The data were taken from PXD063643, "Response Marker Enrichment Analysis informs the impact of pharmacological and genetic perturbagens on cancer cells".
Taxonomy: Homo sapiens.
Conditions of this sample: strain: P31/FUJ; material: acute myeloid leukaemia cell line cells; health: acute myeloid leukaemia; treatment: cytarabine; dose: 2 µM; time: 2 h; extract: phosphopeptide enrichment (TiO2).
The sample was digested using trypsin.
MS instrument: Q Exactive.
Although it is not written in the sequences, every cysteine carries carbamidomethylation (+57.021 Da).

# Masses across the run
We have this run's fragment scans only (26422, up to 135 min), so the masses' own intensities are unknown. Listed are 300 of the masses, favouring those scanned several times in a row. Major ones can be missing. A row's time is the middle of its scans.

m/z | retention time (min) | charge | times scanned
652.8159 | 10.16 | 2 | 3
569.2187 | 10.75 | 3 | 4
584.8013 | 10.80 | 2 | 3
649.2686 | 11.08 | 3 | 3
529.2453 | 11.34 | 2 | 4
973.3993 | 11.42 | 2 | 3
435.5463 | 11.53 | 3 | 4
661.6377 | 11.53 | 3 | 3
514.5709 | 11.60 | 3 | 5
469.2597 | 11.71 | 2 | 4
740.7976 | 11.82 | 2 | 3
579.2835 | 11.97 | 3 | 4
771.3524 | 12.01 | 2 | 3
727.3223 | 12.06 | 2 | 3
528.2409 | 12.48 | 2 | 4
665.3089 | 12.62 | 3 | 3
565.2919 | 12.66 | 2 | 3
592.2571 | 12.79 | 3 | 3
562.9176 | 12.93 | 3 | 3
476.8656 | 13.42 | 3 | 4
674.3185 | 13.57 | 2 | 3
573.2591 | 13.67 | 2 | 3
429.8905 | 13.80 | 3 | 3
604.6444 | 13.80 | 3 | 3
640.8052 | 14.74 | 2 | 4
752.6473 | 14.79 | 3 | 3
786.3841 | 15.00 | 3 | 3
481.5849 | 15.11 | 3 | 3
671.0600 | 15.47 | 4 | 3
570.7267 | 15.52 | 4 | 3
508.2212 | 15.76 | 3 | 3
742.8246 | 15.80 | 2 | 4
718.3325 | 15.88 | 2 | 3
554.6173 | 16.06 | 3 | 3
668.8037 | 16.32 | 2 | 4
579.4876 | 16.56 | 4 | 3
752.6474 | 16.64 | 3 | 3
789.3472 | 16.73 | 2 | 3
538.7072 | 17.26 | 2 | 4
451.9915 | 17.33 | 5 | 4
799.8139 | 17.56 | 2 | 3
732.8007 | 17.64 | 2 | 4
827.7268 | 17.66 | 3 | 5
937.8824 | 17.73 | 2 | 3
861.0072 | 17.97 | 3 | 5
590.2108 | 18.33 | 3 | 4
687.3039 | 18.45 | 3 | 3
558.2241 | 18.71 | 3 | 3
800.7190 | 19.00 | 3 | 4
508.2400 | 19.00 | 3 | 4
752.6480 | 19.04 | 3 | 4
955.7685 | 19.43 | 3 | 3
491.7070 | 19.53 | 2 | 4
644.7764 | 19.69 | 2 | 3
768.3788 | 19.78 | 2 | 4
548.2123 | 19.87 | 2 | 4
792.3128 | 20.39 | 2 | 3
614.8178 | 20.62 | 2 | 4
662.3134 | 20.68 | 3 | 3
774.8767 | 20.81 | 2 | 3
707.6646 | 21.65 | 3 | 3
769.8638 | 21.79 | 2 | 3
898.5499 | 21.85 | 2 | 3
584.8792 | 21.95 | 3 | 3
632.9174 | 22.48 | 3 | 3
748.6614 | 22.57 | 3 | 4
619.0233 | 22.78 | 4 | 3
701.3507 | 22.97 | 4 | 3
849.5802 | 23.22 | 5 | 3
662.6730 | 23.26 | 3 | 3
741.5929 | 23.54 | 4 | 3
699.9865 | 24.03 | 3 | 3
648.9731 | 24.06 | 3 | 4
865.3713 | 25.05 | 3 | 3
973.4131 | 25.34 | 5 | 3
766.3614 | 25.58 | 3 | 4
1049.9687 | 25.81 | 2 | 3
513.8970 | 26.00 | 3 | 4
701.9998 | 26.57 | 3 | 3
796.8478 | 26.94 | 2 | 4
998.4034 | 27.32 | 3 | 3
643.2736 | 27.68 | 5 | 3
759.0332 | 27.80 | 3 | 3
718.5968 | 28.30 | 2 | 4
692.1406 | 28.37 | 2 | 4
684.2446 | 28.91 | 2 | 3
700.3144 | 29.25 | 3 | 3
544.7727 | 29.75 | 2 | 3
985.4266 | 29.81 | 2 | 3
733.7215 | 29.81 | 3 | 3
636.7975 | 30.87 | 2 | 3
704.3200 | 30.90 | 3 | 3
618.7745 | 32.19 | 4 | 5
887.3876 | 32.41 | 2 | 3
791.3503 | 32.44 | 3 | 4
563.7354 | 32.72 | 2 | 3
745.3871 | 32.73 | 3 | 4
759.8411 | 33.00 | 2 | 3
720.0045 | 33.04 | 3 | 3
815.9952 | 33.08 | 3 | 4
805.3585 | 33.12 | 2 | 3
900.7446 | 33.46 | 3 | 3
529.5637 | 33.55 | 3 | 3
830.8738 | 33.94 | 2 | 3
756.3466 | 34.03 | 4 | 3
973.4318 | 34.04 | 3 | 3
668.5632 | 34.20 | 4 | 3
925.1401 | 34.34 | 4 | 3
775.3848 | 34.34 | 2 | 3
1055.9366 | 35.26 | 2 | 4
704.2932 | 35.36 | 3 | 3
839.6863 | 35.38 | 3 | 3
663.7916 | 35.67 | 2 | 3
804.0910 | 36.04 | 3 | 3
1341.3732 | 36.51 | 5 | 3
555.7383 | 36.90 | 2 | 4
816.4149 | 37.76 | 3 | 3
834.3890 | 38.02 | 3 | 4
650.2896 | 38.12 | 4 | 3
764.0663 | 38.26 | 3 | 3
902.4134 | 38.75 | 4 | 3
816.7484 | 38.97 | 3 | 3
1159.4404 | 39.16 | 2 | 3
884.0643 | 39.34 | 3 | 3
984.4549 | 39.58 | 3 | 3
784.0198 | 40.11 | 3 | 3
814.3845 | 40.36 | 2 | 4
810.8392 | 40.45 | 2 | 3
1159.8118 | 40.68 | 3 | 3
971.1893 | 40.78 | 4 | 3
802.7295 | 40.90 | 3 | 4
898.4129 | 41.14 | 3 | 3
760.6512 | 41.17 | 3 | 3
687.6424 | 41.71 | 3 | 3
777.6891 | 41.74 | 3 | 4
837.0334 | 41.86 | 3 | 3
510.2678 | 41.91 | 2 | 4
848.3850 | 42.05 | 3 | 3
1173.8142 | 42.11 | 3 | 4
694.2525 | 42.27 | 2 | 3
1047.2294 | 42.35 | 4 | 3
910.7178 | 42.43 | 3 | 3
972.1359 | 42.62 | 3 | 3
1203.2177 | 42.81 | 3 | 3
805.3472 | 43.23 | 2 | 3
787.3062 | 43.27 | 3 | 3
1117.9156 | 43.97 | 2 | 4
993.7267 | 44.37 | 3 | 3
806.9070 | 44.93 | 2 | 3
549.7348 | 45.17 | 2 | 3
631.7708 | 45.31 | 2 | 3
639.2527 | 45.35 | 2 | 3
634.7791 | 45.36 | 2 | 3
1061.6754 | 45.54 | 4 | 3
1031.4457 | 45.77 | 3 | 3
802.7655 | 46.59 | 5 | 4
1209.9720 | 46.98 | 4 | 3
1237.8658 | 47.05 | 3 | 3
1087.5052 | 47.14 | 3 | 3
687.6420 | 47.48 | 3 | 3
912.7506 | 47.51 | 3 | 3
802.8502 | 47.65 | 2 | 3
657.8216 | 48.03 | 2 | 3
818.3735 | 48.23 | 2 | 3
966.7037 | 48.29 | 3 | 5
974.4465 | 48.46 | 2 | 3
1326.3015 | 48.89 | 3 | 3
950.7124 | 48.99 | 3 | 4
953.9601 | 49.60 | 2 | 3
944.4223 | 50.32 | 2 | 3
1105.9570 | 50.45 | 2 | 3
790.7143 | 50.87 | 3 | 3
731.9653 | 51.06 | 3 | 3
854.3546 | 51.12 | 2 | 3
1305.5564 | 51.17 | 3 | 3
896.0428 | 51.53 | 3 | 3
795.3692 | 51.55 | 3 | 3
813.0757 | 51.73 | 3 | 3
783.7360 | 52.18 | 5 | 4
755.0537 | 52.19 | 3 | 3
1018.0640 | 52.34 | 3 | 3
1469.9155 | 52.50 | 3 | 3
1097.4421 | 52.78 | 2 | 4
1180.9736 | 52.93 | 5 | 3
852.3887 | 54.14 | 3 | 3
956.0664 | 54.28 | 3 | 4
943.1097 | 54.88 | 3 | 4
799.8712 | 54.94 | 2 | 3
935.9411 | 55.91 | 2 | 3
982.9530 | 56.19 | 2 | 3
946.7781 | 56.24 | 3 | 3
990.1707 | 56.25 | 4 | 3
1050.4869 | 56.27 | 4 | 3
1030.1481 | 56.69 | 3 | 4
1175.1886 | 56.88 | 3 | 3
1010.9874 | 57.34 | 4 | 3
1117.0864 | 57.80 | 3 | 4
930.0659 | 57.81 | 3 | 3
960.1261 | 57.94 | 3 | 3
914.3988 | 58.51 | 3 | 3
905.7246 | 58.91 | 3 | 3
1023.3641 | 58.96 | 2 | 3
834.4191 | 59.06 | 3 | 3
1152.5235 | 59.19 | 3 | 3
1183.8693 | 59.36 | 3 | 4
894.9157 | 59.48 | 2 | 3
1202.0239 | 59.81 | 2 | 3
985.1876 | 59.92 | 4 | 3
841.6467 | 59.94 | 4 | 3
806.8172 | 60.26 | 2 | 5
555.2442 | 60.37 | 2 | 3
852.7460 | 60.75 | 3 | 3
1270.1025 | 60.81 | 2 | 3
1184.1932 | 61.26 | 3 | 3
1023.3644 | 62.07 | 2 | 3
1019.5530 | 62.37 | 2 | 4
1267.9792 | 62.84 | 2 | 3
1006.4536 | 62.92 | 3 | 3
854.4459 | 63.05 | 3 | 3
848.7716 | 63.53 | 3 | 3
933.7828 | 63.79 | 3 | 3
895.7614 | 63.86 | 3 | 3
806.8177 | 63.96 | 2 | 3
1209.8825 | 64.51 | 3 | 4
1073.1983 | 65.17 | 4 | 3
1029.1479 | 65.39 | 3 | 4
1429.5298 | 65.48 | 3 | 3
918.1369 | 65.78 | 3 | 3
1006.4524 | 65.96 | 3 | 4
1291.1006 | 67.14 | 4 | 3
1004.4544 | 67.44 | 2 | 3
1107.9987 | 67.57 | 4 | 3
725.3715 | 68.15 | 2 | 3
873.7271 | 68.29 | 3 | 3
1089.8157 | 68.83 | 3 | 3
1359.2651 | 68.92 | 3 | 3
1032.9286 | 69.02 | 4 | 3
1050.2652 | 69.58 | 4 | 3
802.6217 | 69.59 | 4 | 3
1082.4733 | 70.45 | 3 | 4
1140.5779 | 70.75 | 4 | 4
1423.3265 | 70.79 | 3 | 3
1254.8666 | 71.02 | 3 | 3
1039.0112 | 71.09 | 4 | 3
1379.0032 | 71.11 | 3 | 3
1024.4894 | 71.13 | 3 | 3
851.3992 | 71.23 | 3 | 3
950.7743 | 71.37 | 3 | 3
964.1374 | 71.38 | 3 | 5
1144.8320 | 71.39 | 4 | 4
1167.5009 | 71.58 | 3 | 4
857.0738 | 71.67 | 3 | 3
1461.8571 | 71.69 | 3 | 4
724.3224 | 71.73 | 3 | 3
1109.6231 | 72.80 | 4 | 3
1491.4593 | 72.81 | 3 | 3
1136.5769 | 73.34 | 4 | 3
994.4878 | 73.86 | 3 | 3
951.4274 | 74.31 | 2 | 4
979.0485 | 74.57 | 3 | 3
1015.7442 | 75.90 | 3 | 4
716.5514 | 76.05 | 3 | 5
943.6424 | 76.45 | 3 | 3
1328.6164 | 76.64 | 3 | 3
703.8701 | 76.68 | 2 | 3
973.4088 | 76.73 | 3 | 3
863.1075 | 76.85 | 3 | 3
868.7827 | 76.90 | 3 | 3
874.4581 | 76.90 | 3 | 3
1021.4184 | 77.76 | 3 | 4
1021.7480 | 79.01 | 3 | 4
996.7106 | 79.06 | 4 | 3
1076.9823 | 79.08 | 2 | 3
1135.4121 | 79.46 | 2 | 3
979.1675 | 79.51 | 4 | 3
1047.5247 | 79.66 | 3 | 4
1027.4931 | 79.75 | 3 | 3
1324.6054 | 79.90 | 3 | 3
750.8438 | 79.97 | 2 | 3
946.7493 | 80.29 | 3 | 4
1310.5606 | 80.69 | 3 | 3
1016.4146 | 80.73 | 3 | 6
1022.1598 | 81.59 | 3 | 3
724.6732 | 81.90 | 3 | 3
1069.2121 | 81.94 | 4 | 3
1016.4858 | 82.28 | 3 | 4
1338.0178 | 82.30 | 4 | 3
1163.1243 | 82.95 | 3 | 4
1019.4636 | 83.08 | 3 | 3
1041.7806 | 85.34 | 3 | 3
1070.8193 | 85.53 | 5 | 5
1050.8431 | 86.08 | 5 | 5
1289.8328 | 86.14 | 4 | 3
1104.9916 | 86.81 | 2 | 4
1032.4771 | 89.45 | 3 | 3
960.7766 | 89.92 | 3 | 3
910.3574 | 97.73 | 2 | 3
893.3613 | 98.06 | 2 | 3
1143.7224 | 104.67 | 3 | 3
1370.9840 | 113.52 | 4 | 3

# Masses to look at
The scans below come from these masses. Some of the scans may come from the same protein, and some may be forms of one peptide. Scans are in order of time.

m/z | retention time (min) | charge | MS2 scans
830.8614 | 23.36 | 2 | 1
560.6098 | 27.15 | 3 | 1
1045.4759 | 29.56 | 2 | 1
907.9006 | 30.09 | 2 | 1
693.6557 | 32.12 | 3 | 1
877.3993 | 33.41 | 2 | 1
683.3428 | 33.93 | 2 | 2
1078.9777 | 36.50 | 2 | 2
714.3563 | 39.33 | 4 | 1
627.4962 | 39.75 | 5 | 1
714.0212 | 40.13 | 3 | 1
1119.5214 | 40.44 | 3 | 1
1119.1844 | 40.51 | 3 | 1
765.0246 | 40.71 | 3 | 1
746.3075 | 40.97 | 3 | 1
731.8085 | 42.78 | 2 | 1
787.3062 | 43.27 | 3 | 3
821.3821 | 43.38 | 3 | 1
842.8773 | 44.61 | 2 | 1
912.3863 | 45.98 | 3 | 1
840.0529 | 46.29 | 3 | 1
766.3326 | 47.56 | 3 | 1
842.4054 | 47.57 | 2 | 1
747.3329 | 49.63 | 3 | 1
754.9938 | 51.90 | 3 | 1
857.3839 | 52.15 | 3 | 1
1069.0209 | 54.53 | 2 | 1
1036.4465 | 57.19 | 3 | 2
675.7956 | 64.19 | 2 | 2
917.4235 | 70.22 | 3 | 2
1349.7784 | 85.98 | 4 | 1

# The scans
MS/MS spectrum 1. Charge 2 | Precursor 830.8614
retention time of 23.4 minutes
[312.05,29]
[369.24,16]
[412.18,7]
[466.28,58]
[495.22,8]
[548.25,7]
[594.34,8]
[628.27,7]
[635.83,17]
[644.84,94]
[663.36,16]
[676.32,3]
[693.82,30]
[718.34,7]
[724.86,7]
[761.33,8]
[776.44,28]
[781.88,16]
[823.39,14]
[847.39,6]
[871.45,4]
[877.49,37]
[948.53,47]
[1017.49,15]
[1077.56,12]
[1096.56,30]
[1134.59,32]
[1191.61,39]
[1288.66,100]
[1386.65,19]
Peak annotations: y4 = 466.28; y5 +Q = 594.34; y6 +S[Phospho] = 761.33; y13 = 1386.65; y13++ = 693.82; y6-H3PO4 = 663.36; y7-H3PO4 = 776.44; y8-H3PO4 = 877.49; y9-H3PO4 = 948.53; y10-H3PO4 = 1077.56; y11-H3PO4 = 1134.59; y12-H3PO4 = 1191.61; y13-H3PO4 = 1288.66; y13-H3PO4++ = 644.84; y14-H3PO4++ = 724.86; precursor-H3PO4++ = 781.88; int. PGGEA = 412.18
Sequence: GGCPGGEATLS[Phospho]QPPPR
Chance of being right: 99%
Source protein: Transcription factor BTF3 (BTF3, P20290)

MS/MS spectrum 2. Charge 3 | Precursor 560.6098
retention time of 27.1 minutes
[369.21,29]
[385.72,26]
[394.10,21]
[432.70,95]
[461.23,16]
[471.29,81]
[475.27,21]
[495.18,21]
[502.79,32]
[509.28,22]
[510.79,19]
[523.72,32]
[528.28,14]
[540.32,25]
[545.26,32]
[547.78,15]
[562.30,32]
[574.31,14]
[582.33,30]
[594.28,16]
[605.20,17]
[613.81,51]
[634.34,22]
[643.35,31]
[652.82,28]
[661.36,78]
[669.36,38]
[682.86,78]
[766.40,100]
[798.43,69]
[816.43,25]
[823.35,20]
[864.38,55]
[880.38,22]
Peak annotations: y4 = 471.29; y7 +PES[Phospho] = 864.38; y7++ = 432.70; y10++ +SVH = 594.28; b7 = 816.43; y5-H3PO4 = 540.32; y6-H3PO4 = 669.36; y7-H3PO4 = 766.40; y11-H3PO4++ = 613.81; b4-H2O = 475.27; b5-H2O = 562.30; b6-H2O = 661.36; b7-H2O = 798.43; int. PES[Phospho] = 394.10; int. HSVH = 461.23
Sequence: ELLHSVHPES[Phospho]PNLK
Chance of being right: 90%
Source protein: Phosphatidylinositol-3,5-bisphosphate 3-phosphatase MTMR6 (MTMR6, Q9Y217)

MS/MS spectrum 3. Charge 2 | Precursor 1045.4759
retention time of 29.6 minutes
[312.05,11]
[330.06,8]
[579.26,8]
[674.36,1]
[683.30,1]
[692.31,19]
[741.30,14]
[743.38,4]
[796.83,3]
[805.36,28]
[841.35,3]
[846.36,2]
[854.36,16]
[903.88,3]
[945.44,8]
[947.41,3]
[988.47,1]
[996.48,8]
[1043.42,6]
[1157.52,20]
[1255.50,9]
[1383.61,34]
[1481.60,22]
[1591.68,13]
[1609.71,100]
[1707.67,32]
Peak annotations: y5 = 674.36; y6 +S[Phospho] = 841.35; y8 +SD = 1043.42; y10 +PD = 1255.50; y12 +PE = 1481.60; y12++ = 741.30; y14 +PE = 1707.67; y14++ = 854.36; y15++ +V = 903.88; y6-H3PO4 = 743.38; y8-H3PO4 = 945.44; y10-H3PO4 = 1157.52; y10-H3PO4++ = 579.26; y12-H3PO4 = 1383.61; y12-H3PO4++ = 692.31; y14-H3PO4 = 1609.71; y14-H3PO4++ = 805.36; precursor-H3PO4++ = 996.48
Sequence: ALVVPEPEPDSDS[Phospho]NQERK
Chance of being right: 85%
Alternative assignments: anything else 15%
Source protein: E3 ubiquitin-protein ligase BRE1A (RNF20, Q5VTR2)

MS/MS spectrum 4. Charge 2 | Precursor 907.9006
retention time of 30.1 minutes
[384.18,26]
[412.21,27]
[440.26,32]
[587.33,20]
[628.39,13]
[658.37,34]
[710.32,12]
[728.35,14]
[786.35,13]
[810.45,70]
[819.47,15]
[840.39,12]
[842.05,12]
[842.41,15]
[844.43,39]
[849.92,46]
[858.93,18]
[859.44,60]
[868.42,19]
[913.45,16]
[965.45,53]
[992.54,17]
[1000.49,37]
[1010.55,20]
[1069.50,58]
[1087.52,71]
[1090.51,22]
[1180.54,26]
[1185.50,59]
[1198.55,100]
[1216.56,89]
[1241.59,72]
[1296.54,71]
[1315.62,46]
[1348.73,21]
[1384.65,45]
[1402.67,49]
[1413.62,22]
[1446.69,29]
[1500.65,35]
Peak annotations: y4 = 440.26; y5 +F = 587.33; y6 +A = 658.37; y8 +GE = 844.43; y11 +SSS[Phospho] = 1185.50; y13 +VE = 1413.62; y14 +S = 1500.65; y15++ +A = 786.35; y9-H3PO4 = 913.45; y10-H3PO4 = 1000.49; y11-H3PO4 = 1087.52; y12-H3PO4 = 1216.56; y12-H2O = 1296.54; y13-H3PO4 = 1315.62; y14-H3PO4 = 1402.67; precursor-H3PO4++ = 858.93
Sequence: SGVASVESSS[Phospho]GEAFHVGK
Chance of being right: 95%
Source protein: Alpha-2-HS-glycoprotein (AHSG, P12763, Bos taurus), a common contaminant

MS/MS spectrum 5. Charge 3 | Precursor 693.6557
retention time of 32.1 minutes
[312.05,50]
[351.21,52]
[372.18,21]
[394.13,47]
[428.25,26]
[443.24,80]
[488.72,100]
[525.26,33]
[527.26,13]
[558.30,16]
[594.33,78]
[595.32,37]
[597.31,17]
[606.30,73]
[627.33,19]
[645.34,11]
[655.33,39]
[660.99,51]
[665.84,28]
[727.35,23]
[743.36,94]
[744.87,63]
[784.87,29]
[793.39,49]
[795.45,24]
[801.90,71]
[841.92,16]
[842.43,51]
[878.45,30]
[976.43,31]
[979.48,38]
Peak annotations: y4 = 443.24; y5 +Y = 606.30; y6 +H = 743.36; y6++ = 372.18; y7 +V = 842.43; y8 +H = 979.48; y10++ +TI = 597.31; y11++ +H = 665.84; y13++ +TG = 744.87; y14++ +N = 801.90; y14-NH3++ = 793.39; precursor-H3PO4+++ = 660.99
Sequence: [Gln->pyro-Glu]-QLT[Phospho]ANTGHTIHVHYPGNR
Chance of being right: 98%
Source protein: E3 ubiquitin-protein ligase HUWE1 (HUWE1, Q7Z6Z7)

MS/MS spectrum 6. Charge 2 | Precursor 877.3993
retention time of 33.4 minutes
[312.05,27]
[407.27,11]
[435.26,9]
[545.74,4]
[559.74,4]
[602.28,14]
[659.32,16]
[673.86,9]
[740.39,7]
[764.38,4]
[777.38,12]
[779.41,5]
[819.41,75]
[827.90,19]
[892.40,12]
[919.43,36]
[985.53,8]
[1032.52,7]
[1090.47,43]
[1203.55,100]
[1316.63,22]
Peak annotations: -
Sequence: unidentified

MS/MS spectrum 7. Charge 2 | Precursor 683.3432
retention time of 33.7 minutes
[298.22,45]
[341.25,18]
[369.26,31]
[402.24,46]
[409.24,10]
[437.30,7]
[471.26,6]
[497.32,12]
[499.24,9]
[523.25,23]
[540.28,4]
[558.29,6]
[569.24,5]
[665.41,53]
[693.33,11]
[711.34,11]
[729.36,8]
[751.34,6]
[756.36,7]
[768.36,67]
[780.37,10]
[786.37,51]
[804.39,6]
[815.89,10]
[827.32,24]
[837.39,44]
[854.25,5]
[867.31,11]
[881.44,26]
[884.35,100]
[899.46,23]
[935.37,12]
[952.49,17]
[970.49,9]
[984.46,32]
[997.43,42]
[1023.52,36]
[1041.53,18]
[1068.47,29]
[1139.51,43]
Peak annotations: y4 = 402.24; y5 +S[Phospho] = 569.24; y8 +GNS = 827.32; y9 +G = 884.35; y10 +L = 997.43; y11 +A = 1068.47; y12 +A = 1139.51; b3 +LLA = 298.22; b4 +A = 369.26; y5-H3PO4 = 471.26; y6-H3PO4 = 558.29; y8-H3PO4 = 729.36; y9-H3PO4 = 786.37; y9-NH3 = 867.31; y10-H3PO4 = 899.46; y11-H3PO4 = 970.49; y12-H3PO4 = 1041.53
Sequence: LLAALGGNSS[Phospho]PSAK
Chance of being right: 95%
Source protein: Large ribosomal subunit protein P2 (RPLP2, P05387)

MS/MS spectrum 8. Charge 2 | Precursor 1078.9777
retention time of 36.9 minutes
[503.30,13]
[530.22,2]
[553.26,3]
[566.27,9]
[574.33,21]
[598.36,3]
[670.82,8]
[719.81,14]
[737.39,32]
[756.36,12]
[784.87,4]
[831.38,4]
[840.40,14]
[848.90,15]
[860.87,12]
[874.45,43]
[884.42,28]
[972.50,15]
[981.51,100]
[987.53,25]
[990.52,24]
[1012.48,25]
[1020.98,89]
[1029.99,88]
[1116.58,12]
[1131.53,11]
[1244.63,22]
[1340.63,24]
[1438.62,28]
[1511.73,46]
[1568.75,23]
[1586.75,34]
Peak annotations: y4 = 503.30; y5 +A = 574.33; y6 +Y = 737.39; y7 +H = 874.45; y8 +L = 987.53; y9 +E = 1116.58; y10 +Q = 1244.63; y14-H3PO4 = 1586.75; precursor-H3PO4++ = 1029.99
Sequence: SWAQGSS[Phospho]EQELHYASLQR
Chance of being right: 40%
Alternative assignments: SWAQGS[Phospho]SEQELHYASLQR 30%; S[Phospho]WAQGSSEQELHYASLQR 20%
Source protein: Leukocyte-specific transcript 1 protein (LST1, O00453)

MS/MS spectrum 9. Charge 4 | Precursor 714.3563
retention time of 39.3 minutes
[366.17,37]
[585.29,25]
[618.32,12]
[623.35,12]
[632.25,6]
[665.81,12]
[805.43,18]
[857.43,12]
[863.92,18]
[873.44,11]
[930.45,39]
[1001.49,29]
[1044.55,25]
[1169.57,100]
Peak annotations: y6 = 618.32; y9 +SAP = 873.44; y10 +G = 930.45; y11 +A = 1001.49; y13 +PA = 1169.57; y13++ = 585.29
Sequence: LASVPAGGAVAVS[Phospho]AAPGSAAPAAGSAPAAAEEK
Chance of being right: 20%
Alternative assignments: LAS[Phospho]VPAGGAVAVSAAPGSAAPAAGSAPAAAEEK 20%; LASVPAGGAVAVSAAPGS[Phospho]AAPAAGSAPAAAEEK 15%; anything else 45%
Source protein: Large ribosomal subunit protein P2 (RPLP2, P05387), if the peptide is right

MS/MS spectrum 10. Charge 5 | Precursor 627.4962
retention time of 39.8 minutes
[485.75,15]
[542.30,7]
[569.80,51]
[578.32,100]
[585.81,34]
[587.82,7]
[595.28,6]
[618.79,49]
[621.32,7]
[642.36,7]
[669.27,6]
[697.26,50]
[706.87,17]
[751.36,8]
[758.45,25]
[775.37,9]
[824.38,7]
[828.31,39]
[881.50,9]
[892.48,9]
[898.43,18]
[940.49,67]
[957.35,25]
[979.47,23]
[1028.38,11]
Peak annotations: y10++ = 485.75; y11++ +L = 542.30; y12++ +S = 585.81; y13++ +L = 642.36; y14++ +E = 706.87; y19++ = 940.49; b7 = 697.26; b8 +M = 828.31; b9 +E = 957.35; b10 +A = 1028.38; a7 = 669.27
Sequence: RGSTS[Phospho]GAMEAPEPGEALELSLAGAHGHGVHK
Chance of being right: 35%
Alternative assignments: RGS[Phospho]TSGAMEAPEPGEALELSLAGAHGHGVHK 35%; RGST[Phospho]SGAMEAPEPGEALELSLAGAHGHGVHK 20%
Source protein: INO80 complex subunit B (INO80B, Q9C086)

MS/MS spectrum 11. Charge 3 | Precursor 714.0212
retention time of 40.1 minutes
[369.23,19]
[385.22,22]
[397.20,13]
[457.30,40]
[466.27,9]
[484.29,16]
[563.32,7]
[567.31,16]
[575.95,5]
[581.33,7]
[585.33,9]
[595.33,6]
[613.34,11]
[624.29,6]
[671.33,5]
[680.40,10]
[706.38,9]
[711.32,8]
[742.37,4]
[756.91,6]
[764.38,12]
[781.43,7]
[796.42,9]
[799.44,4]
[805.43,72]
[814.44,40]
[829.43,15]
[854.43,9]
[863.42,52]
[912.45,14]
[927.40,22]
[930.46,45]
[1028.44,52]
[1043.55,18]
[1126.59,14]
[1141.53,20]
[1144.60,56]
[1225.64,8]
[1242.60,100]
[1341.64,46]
Peak annotations: -
Sequence: unidentified

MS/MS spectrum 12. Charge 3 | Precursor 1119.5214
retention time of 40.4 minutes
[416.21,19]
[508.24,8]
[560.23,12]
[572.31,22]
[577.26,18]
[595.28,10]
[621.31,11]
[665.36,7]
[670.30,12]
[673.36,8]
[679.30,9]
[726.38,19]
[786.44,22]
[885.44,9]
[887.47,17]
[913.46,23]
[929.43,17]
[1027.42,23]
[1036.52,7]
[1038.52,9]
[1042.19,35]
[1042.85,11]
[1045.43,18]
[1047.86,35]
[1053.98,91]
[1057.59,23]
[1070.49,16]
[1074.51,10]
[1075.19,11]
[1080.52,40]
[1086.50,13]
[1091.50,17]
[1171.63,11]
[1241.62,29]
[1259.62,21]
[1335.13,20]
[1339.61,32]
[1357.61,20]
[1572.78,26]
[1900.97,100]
Peak annotations: b4 = 416.21; b6 +GV = 572.31; b7 +T = 673.36; b8 +L = 786.44; b9 +T = 887.47; b11 +GI = 1057.59; b12 +N = 1171.63; b16 = 1572.78; b19 +QSL = 1900.97; y4-H3PO4 = 508.24; y5-H3PO4 = 595.28; y9-H3PO4 = 1045.43; y12-H3PO4 = 1357.61; y12-H3PO4++ = 679.30; y17-H3PO4++ = 929.43; b18-H2O++ = 885.44; precursor-H3PO4+++ = 1086.50
Sequence: KATDGVTLTGINQTGDQSLPSKPS[Phospho]SVSS[Phospho]YEK isolated at M+1
Chance of being right: 25%
Alternative assignments: KATDGVTLTGINQTGDQSLPSKPSS[Phospho]VSS[Phospho]YEK isolated at M+1 15%; KATDGVTLTGINQTGDQSLPS[Phospho]KPSSVSS[Phospho]YEK isolated at M+1 10%; KATDGVTLTGINQTGDQSLPSKPS[Phospho]SVS[Phospho]SYEK isolated at M+1 10%; anything else 40%
Source protein: Isoform 2 of Protein kinase C and casein kinase substrate in neurons protein 2 (PACSIN2, Q9UNF0-2), if the peptide is right

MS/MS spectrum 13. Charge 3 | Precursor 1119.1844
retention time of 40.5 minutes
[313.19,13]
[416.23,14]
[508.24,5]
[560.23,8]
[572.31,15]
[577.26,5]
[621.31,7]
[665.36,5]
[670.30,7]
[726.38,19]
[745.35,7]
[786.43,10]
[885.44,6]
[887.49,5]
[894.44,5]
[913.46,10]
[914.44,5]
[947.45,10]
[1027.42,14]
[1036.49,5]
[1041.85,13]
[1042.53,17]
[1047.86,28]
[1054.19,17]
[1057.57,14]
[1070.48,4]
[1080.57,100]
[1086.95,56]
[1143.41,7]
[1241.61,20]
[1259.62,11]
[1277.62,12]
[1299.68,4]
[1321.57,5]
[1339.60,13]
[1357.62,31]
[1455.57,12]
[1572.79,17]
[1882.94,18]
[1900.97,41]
Peak annotations: y9 = 1143.41; y12 +PSK = 1455.57; b6 = 572.31; b8 +TL = 786.43; b9 +T = 887.49; b11 +GI = 1057.57; b13 +NQ = 1299.68; b16 +TGD = 1572.79; b18++ +QS = 894.44; b19 +L = 1900.97; y4-H3PO4 = 508.24; y12-H3PO4 = 1357.62; b18-H2O++ = 885.44; b19-H2O = 1882.94; int. PSK = 313.19
Sequence: KATDGVTLTGINQTGDQSLPSKPSS[Phospho]VSS[Phospho]YEK
Chance of being right: 20%
Alternative assignments: KATDGVTLTGINQTGDQSLPSKPS[Phospho]SVSS[Phospho]YEK 20%; KATDGVTLTGINQTGDQSLPSKPSSVS[Phospho]S[Phospho]YEK 20%; KATDGVTLTGINQTGDQSLPSKPS[Phospho]S[Phospho]VSSYEK 5%; anything else 35%
Source protein: Isoform 2 of Protein kinase C and casein kinase substrate in neurons protein 2 (PACSIN2, Q9UNF0-2), if the peptide is right

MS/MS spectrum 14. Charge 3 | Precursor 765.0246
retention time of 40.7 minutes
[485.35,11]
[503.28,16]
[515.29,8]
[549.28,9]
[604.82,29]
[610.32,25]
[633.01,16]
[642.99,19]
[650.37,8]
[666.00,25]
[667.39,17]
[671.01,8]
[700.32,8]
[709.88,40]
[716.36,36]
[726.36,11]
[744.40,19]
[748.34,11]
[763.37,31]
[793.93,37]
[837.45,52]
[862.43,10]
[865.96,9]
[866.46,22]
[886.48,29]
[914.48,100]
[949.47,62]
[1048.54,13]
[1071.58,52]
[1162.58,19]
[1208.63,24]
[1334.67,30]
Peak annotations: y4 = 503.28; y10 = 1071.58; y11 +H = 1208.63; y11++ = 604.82; y13++ +PI = 709.88; y15-H3PO4++ = 793.93; y16-H3PO4++ = 837.45; y17-H3PO4++ = 865.96; y18-H3PO4++ = 914.48
Sequence: TVS[Phospho]PGSVS[Phospho]PIHGQGQVVENLK
Chance of being right: 75%
Alternative assignments: T[Phospho]VSPGSVS[Phospho]PIHGQGQVVENLK 15%
Source protein: Intersectin-2 (ITSN2, Q9NZM3)

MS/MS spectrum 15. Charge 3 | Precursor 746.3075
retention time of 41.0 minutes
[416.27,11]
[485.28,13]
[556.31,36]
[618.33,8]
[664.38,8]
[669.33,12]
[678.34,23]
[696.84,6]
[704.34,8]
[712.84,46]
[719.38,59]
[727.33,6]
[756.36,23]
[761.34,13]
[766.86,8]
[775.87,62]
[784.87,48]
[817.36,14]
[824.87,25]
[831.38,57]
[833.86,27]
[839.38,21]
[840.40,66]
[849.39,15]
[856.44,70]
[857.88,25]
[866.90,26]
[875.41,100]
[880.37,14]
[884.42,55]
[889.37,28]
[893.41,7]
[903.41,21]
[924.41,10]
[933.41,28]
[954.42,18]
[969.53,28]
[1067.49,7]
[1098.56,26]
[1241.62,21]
Peak annotations: y3 +LQR = 416.27; y6 +YAS[Phospho] = 817.36; y7 +H = 954.42; y8 +L = 1067.49; y11++ +EQE = 727.33; y4-H3PO4 = 485.28; y5-H3PO4 = 556.31; y6-H3PO4 = 719.38; y7-H3PO4 = 856.44; y8-H3PO4 = 969.53; y9-H3PO4 = 1098.56; y11-H3PO4++ = 678.34; y14-H3PO4++ = 833.86; y16-H3PO4++ = 933.41
Sequence: SWAQGS[Phospho]SEQELHYAS[Phospho]LQR
Chance of being right: 60%
Alternative assignments: SWAQGSS[Phospho]EQELHYAS[Phospho]LQR 35%
Source protein: Leukocyte-specific transcript 1 protein (LST1, O00453)

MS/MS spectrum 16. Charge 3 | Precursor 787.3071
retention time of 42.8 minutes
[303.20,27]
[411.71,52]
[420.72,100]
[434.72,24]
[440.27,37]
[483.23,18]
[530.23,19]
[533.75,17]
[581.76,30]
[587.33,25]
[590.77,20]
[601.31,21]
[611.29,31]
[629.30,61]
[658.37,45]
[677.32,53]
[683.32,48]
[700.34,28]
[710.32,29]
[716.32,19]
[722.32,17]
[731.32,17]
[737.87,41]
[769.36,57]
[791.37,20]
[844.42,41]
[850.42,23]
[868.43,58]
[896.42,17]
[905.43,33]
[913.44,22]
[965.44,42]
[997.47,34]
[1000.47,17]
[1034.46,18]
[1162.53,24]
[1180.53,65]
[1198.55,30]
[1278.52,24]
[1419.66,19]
Compared with scan 4, this peptide measures about 545.11 Da heavier. The peaks in common include scan 4's y4, y5, y6 and y8.
Peak annotations: y3 +VGK = 303.20; y4 +H = 440.27; y5 +F = 587.33; y6 +A = 658.37; y8 +GE = 844.42; b5 = 530.23; b6 +V = 629.30; b7 +A = 700.34; y9-H3PO4 = 913.44; y10-H3PO4 = 1000.47; b6-H2O = 611.29; b8-H3PO4 = 769.36; b9-H3PO4 = 868.43; b9-H3PO4++ = 434.72; b10-H3PO4 = 997.47; a6 = 601.31
Sequence: HTFSGVAS[Phospho]VES[Phospho]SS[Phospho]GEAFHVGK
Chance of being right: 65%
Alternative assignments: HTFSGVAS[Phospho]VES[Phospho]S[Phospho]SGEAFHVGK 15%; HTFSGVAS[Phospho]VESS[Phospho]S[Phospho]GEAFHVGK 15%
Source protein: Alpha-2-HS-glycoprotein (AHSG, P12763, Bos taurus), a common contaminant

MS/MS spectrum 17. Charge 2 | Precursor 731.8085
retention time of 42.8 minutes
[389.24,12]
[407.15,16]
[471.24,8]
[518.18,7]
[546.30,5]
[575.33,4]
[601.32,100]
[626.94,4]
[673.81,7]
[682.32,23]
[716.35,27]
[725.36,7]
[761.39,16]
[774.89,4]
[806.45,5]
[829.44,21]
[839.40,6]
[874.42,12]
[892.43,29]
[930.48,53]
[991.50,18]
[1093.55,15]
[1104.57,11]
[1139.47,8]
Peak annotations: y5 = 601.32; y6 +D = 716.35; y7 +L = 829.44; y8 +T = 930.48; y9 +Y = 1093.55
Sequence: S[Phospho]DSYTLDPDTLR
Chance of being right: 70%
Alternative assignments: SDS[Phospho]YTLDPDTLR 20%
Source protein: E3 ubiquitin-protein ligase MYCBP2 (MYCBP2, O75592)

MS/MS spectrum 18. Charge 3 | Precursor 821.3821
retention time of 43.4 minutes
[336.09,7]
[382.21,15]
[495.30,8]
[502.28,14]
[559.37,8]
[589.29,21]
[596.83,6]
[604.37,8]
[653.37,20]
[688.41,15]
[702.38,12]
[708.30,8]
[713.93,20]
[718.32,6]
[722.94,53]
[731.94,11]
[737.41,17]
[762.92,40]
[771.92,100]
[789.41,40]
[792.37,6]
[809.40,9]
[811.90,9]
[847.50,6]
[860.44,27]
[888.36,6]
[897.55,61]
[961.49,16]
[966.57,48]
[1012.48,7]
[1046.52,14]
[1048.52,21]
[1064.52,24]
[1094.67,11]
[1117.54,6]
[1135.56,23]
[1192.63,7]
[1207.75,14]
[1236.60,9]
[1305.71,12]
Peak annotations: y6 = 589.29; y7 +L = 702.38; y8 +S = 789.41; y9 +A = 860.44; y10 +T = 961.49; y11 +S = 1048.52; y12 +S = 1135.56; y13 +T = 1236.60; b6 = 708.30; y12-H2O = 1117.54; b4-H3PO4 = 382.21; b5-H3PO4 = 495.30
Sequence: AQS[Phospho]LIDLGSSSSTSSTASLSGNSPK
Chance of being right: 60%
Alternative assignments: AQSLIDLGS[Phospho]SSSTSSTASLSGNSPK 10%; AQSLIDLGSS[Phospho]SSTSSTASLSGNSPK 10%; AQSLIDLGSSS[Phospho]STSSTASLSGNSPK 5%; anything else 15%
Source protein: Intersectin-2 (ITSN2, Q9NZM3)

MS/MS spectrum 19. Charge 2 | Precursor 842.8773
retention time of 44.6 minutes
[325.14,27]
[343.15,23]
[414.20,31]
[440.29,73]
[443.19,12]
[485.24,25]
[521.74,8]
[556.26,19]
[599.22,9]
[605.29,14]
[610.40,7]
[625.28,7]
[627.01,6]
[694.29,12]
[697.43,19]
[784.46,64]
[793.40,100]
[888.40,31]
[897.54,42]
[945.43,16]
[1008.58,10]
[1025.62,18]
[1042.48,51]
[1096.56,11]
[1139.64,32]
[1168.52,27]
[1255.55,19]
Peak annotations: y4 = 440.29; y6 +GI = 610.40; y7 +S = 697.43; y8 +S = 784.46; y9 +L = 897.54; y10 +Q = 1025.62; y11 +N = 1139.64; y10-NH3 = 1008.58
Sequence: S[Phospho]CSMNQLSSGIPVPK
Chance of being right: 50%
Alternative assignments: SCS[Phospho]MNQLSSGIPVPK 50%
Source protein: Stromal interaction molecule 2 (STIM2, Q9P246)

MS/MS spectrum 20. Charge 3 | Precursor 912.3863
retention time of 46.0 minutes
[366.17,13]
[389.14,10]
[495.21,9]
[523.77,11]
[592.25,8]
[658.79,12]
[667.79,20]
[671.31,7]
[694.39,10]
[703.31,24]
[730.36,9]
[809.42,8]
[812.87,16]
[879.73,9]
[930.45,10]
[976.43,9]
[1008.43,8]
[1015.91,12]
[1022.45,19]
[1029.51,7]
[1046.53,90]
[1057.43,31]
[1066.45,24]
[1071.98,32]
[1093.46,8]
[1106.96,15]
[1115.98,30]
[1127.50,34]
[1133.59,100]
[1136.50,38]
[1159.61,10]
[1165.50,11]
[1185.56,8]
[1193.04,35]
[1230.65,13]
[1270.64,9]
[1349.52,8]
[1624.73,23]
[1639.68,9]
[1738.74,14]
Peak annotations: y6 = 694.39; y7 +D = 809.42; y10 +PNI = 1133.59; y11 +H = 1270.64; b3 +DHI = 366.17; y18-H3PO4++ = 1022.45; y19-H3PO4++ = 1071.98; y20-H3PO4++ = 1136.50; y21-H3PO4++ = 1193.04; precursor-H3PO4+++ = 879.73
Sequence: DHIEVS[Phospho]DDEDETHPNIDTASLFR
Chance of being right: 65%
Alternative assignments: DHIEVSDDEDET[Phospho]HPNIDTASLFR 20%
Source protein: Hsp90 co-chaperone Cdc37 (CDC37, Q16543)

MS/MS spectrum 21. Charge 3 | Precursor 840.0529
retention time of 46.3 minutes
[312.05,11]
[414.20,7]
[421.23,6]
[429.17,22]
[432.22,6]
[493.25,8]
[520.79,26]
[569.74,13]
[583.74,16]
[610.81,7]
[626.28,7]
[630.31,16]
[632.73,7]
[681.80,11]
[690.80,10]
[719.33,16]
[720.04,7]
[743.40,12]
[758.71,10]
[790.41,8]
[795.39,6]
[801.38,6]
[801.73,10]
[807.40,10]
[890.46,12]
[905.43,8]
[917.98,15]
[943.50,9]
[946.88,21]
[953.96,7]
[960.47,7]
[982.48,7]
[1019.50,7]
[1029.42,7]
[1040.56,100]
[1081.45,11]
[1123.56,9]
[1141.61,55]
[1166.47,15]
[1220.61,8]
Peak annotations: y4 = 493.25; y5 +H = 630.31; y6 +L = 743.40; y8 +SL = 943.50; y9 +P = 1040.56; y9++ = 520.79; y10 +T = 1141.61; y16++ = 917.98; b10++ = 632.73; b9-H3PO4 = 1029.42; b10-H3PO4 = 1166.47; b10-H3PO4++ = 583.74; b12-H3PO4++ = 690.80; precursor-H3PO4+++ = 807.40
Sequence: [Gln->pyro-Glu]-QES[Phospho]FEAEKDHITPSLLHNGFR
Chance of being right: 90%
Source protein: Zinc finger protein 592 (ZNF592, Q92610)

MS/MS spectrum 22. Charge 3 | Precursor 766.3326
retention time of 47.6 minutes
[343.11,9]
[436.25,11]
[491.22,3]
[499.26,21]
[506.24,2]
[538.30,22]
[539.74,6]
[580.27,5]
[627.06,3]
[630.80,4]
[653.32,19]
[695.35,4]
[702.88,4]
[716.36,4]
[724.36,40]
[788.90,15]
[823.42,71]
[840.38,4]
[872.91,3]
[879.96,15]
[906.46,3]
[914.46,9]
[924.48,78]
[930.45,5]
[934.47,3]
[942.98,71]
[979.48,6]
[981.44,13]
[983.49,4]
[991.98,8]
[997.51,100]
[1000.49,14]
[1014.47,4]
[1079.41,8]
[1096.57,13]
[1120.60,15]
Peak annotations: y4 = 538.30; y5 +D = 653.32; y6 +A = 724.36; y7 +V = 823.42; y8 +T = 924.48; y10 +PV = 1120.60; y12++ +RQ = 702.88; y14++ +GD = 788.90; y8-H2O = 906.46; y16-H3PO4++ = 879.96; y18-H3PO4++ = 991.98; b10-H3PO4 = 1079.41
Sequence: TDGS[Phospho]IS[Phospho]GDRQPVTVADYISR
Chance of being right: 75%
Alternative assignments: T[Phospho]DGSIS[Phospho]GDRQPVTVADYISR 25%
Source protein: RNA-binding protein FXR2 (FXR2, P51116)

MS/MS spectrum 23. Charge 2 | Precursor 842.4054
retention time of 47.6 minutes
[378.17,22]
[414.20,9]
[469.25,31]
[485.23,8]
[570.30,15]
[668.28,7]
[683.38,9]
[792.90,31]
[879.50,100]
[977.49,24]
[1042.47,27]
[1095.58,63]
Peak annotations: y5 = 668.28; y8 +PVI = 977.49; b3 +TFE = 378.17; y4-H3PO4 = 469.25; y5-H3PO4 = 570.30; y6-H3PO4 = 683.38; y8-H3PO4 = 879.50; y10-H3PO4 = 1095.58
Sequence: TFEISEPVITPS[Phospho]QR
Chance of being right: 75%
Alternative assignments: TFEISEPVIT[Phospho]PSQR 15%
Source protein: Non-structural maintenance of chromosomes element 4 homolog A (NSMCE4A, Q9NXX6)

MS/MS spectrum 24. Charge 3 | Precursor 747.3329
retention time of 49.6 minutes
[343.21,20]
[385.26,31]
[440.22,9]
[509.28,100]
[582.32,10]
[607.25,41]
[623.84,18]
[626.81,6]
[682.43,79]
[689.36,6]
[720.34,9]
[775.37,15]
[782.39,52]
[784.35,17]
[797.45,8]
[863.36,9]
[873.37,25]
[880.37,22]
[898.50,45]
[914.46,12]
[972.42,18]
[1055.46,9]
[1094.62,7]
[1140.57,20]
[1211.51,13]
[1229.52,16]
Peak annotations: y3 +PAR = 343.21; y5 +PS[Phospho] = 607.25; y6 +I = 720.34; y7 +C = 880.37; b9 = 972.42; y5-H3PO4 = 509.28; y7-H3PO4 = 782.39; y7-NH3 = 863.36; b8-H3PO4 = 775.37; b10-H2O = 1055.46; b12-H2O = 1229.52
Sequence: VDS[Phospho]PSHGLVTSSLCIPS[Phospho]PAR
Chance of being right: 70%
Alternative assignments: VDSPS[Phospho]HGLVTSSLCIPS[Phospho]PAR 20%
Source protein: Death domain-associated protein 6 (DAXX, Q9UER7)

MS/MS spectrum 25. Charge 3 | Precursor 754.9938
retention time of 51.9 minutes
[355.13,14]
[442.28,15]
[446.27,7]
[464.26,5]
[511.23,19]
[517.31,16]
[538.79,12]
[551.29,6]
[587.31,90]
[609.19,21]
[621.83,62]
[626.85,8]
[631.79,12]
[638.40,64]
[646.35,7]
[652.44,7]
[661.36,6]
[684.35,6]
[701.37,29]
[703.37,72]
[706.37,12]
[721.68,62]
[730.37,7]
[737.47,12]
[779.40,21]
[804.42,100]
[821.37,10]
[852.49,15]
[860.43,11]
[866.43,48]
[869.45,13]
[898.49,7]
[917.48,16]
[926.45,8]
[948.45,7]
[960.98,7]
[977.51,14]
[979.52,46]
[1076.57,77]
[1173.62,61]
Peak annotations: y4 = 446.27; y5 +A = 517.31; y6 +E = 646.35; y7 +G = 703.37; y8 +T = 804.42; y15++ = 730.37
Sequence: AGS[Phospho]PFS[Phospho]PPPSSSSLTGEAAISR
Chance of being right: 50%
Alternative assignments: AGSPFS[Phospho]PPPSSSS[Phospho]LTGEAAISR 5%; AGS[Phospho]PFSPPPSSSS[Phospho]LTGEAAISR 5%; AGSPFS[Phospho]PPPSSS[Phospho]SLTGEAAISR 5%; anything else 35%
Source protein: PDZ and LIM domain protein 2 (PDLIM2, Q96JY6), if the peptide is right

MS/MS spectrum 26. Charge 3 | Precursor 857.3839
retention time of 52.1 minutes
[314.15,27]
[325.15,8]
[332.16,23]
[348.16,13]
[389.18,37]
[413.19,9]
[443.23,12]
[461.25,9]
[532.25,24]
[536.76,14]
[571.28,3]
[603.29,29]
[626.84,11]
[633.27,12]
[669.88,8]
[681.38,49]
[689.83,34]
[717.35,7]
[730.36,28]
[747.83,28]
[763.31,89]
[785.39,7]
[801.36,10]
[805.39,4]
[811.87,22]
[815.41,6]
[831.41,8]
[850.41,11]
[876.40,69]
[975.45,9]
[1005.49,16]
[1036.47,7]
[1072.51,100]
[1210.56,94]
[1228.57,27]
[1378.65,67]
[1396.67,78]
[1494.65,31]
Peak annotations: -
Sequence: not identified

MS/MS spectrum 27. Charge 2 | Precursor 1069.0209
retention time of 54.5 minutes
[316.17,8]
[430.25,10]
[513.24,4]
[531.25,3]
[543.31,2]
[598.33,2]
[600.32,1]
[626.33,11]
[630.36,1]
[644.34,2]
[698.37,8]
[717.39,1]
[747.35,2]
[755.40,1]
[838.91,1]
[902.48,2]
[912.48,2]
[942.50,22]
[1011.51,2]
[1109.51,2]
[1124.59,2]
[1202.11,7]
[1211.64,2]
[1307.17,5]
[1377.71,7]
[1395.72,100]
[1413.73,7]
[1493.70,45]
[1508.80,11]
Peak annotations: y4 = 430.25; y6 +SL = 630.36; y7 +S = 717.39; y9 +PQ = 942.50; y10 +S[Phospho] = 1109.51; y14 = 1493.70; y14++ = 747.35; b6 = 531.25; b7 +L = 644.34; y10-H3PO4 = 1011.51; y11-H3PO4 = 1124.59; y12-H3PO4 = 1211.64; y14-H3PO4 = 1395.72; y14-H3PO4++ = 698.37; y15-H3PO4 = 1508.80; y18-H3PO4++ = 912.48; b6-H2O = 513.24; b7-H2O = 626.33
Sequence: GGTPAFLPSSLS[Phospho]PQSSLPASR
Chance of being right: 98%
Source protein: PDZ and LIM domain protein 2 (PDLIM2, Q96JY6)

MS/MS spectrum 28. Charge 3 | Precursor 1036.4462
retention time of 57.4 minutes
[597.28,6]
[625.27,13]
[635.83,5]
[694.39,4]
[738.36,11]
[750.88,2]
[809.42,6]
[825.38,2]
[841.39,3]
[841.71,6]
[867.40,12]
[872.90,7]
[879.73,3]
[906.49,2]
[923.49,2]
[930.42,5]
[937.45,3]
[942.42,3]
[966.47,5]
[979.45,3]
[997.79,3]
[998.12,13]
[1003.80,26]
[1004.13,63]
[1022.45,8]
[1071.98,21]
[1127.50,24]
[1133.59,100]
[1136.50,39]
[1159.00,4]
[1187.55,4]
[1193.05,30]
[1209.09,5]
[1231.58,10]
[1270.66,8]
Peak annotations: y6 = 694.39; y7 +D = 809.42; y10 +PNI = 1133.59; y11 +H = 1270.66; y11++ = 635.83; y13++ +ET = 750.88; y15++ +ED = 872.90; y16++ +D = 930.42; b5 = 625.27; b6 +I = 738.36; b7 +E = 867.40; b8 +V = 966.47; y18-H3PO4++ = 1022.45; y19-H3PO4++ = 1071.98; y20-H3PO4++ = 1136.50; y21-H3PO4++ = 1193.05; a5 = 597.28; precursor-H3PO4+++ = 1003.80; precursor-H3PO4+++ 13C = 1004.13
Sequence: SVWDHIEVS[Phospho]DDEDETHPNIDTASLFR
Chance of being right: 90%
Source protein: Hsp90 co-chaperone Cdc37 (CDC37, Q16543)

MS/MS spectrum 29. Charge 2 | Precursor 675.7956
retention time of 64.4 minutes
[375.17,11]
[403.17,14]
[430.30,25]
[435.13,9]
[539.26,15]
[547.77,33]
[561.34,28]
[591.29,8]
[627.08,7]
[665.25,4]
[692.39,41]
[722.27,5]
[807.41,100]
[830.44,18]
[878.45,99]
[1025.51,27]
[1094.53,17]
Peak annotations: y4 = 430.30; y5 +M = 561.34; y6 +M = 692.39; y7 +D = 807.41; y8 +A = 878.45; y9 +F = 1025.51; y10-H3PO4 = 1094.53; y10-H3PO4++ = 547.77; y11-H3PO4++ = 591.29; b4-H3PO4 = 375.17
Sequence: ASS[Phospho]FADMMGILK
Chance of being right: 95%
Source protein: Mitochondrial fission regulator 1-like (MTFR1L, Q9H019)

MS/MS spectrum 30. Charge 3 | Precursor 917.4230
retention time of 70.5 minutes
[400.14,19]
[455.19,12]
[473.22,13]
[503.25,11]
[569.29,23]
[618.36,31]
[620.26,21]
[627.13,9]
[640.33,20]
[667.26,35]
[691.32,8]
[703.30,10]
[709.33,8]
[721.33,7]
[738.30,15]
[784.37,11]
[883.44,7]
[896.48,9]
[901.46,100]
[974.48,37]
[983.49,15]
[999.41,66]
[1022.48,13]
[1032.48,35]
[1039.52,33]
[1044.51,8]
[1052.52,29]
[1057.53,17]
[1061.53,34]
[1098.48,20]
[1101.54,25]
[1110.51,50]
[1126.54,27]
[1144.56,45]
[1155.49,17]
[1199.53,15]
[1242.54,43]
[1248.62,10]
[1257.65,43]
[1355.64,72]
Peak annotations: y5 = 618.36; y8 +PAD = 901.46; y10 +SS[Phospho] = 1155.49; y11 +S = 1242.54; y12 +L = 1355.64; y18++ = 1032.48; y20++ +GV = 1110.51; y10-H3PO4 = 1057.53; y11-H3PO4 = 1144.56; y12-H3PO4 = 1257.65; y18-H3PO4++ = 983.49; y20-H3PO4++ = 1061.53; b5-H2O = 400.14
Sequence: SESGGLGVSMVEYVLSSS[Phospho]PADKLDSR
Chance of being right: 75%
Alternative assignments: SESGGLGVSMVEYVLSS[Phospho]SPADKLDSR 10%; anything else 15%
Source protein: Pumilio homolog 2 (PUM2, Q8TB72)

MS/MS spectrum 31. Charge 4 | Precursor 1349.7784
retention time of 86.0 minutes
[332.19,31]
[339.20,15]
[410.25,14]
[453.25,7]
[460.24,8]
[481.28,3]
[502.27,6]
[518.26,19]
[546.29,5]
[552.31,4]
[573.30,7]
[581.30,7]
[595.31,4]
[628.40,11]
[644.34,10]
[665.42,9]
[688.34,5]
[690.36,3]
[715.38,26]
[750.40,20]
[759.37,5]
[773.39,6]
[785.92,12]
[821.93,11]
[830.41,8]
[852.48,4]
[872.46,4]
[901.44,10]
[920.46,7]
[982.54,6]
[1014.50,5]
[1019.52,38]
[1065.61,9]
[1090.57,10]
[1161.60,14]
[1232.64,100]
Peak annotations: -
Sequence: none found

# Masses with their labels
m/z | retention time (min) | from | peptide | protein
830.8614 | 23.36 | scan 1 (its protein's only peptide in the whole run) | GGCPGGEATLS[Phospho]QPPPR | BTF3 (rests on one peptide)
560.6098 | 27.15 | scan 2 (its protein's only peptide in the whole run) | ELLHSVHPES[Phospho]PNLK | MTMR6 (rests on one peptide)
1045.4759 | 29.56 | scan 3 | ALVVPEPEPDSDS[Phospho]NQERK | RNF20
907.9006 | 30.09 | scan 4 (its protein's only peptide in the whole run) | SGVASVESSS[Phospho]GEAFHVGK | AHSG of Bos taurus, a contaminant (rests on one peptide)
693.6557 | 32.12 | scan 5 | [Gln->pyro-Glu]-QLT[Phospho]ANTGHTIHVHYPGNR | HUWE1
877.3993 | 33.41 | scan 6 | unassigned | -
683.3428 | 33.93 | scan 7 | LLAALGGNSS[Phospho]PSAK | RPLP2
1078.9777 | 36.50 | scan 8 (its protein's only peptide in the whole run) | SWAQGSS[Phospho]EQELHYASLQR (site uncertain) | LST1 (rests on one peptide)
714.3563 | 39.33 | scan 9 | LASVPAGGAVAVS[Phospho]AAPGSAAPAAGSAPAAAEEK (only a guess) | RPLP2, if the peptide is right
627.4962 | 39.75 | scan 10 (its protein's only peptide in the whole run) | RGSTS[Phospho]GAMEAPEPGEALELSLAGAHGHGVHK (site uncertain) | INO80B (rests on one peptide)
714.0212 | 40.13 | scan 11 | unassigned | -
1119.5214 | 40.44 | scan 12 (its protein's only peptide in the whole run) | KATDGVTLTGINQTGDQSLPSKPS[Phospho]SVSS[Phospho]YEK isolated at M+1 (only a guess) | PACSIN2, if the peptide is right (rests on one peptide)
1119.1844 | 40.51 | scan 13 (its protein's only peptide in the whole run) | KATDGVTLTGINQTGDQSLPSKPSS[Phospho]VSS[Phospho]YEK (only a guess) | PACSIN2, if the peptide is right (rests on one peptide)
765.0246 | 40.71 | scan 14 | TVS[Phospho]PGSVS[Phospho]PIHGQGQVVENLK (site uncertain) | ITSN2
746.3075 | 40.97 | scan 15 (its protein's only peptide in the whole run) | SWAQGS[Phospho]SEQELHYAS[Phospho]LQR (site uncertain) | LST1 (rests on one peptide)
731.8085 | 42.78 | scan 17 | S[Phospho]DSYTLDPDTLR (site uncertain) | MYCBP2
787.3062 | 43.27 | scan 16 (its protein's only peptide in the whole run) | HTFSGVAS[Phospho]VES[Phospho]SS[Phospho]GEAFHVGK (site uncertain) | AHSG of Bos taurus, a contaminant (rests on one peptide)
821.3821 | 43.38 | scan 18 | AQS[Phospho]LIDLGSSSSTSSTASLSGNSPK (site uncertain) | ITSN2
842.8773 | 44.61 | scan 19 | S[Phospho]CSMNQLSSGIPVPK (site uncertain) | STIM2
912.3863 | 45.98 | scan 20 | DHIEVS[Phospho]DDEDETHPNIDTASLFR (site uncertain) | CDC37
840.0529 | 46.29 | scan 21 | [Gln->pyro-Glu]-QES[Phospho]FEAEKDHITPSLLHNGFR | ZNF592
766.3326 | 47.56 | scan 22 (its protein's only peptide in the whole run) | TDGS[Phospho]IS[Phospho]GDRQPVTVADYISR (site uncertain) | FXR2 (rests on one peptide)
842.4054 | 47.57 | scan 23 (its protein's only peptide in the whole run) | TFEISEPVITPS[Phospho]QR (site uncertain) | NSMCE4A (rests on one peptide)
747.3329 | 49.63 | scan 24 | VDS[Phospho]PSHGLVTSSLCIPS[Phospho]PAR (site uncertain) | DAXX
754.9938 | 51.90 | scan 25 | AGS[Phospho]PFS[Phospho]PPPSSSSLTGEAAISR (only a guess) | PDLIM2, if the peptide is right
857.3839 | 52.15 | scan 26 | unassigned | -
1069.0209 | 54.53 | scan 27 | GGTPAFLPSSLS[Phospho]PQSSLPASR | PDLIM2
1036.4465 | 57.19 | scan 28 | SVWDHIEVS[Phospho]DDEDETHPNIDTASLFR | CDC37
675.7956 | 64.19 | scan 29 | ASS[Phospho]FADMMGILK | MTFR1L
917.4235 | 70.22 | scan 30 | SESGGLGVSMVEYVLSSS[Phospho]PADKLDSR (site uncertain) | PUM2
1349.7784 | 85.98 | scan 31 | unassigned | -

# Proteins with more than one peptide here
- Scans 4 and 16: 2 peptides of Alpha-2-HS-glycoprotein (AHSG, P12763, Bos taurus), a common contaminant. These scans cover residues 313-333 of its 359 residues.
- Scans 14 and 18: 2 peptides of Intersectin-2 (ITSN2, Q9NZM3). These scans cover residues 208-232 and 882-902 of its 1697 residues.
- Scans 20 and 28: 2 peptides of Hsp90 co-chaperone Cdc37 (CDC37, Q16543). These scans cover residues 5-30 of its 378 residues.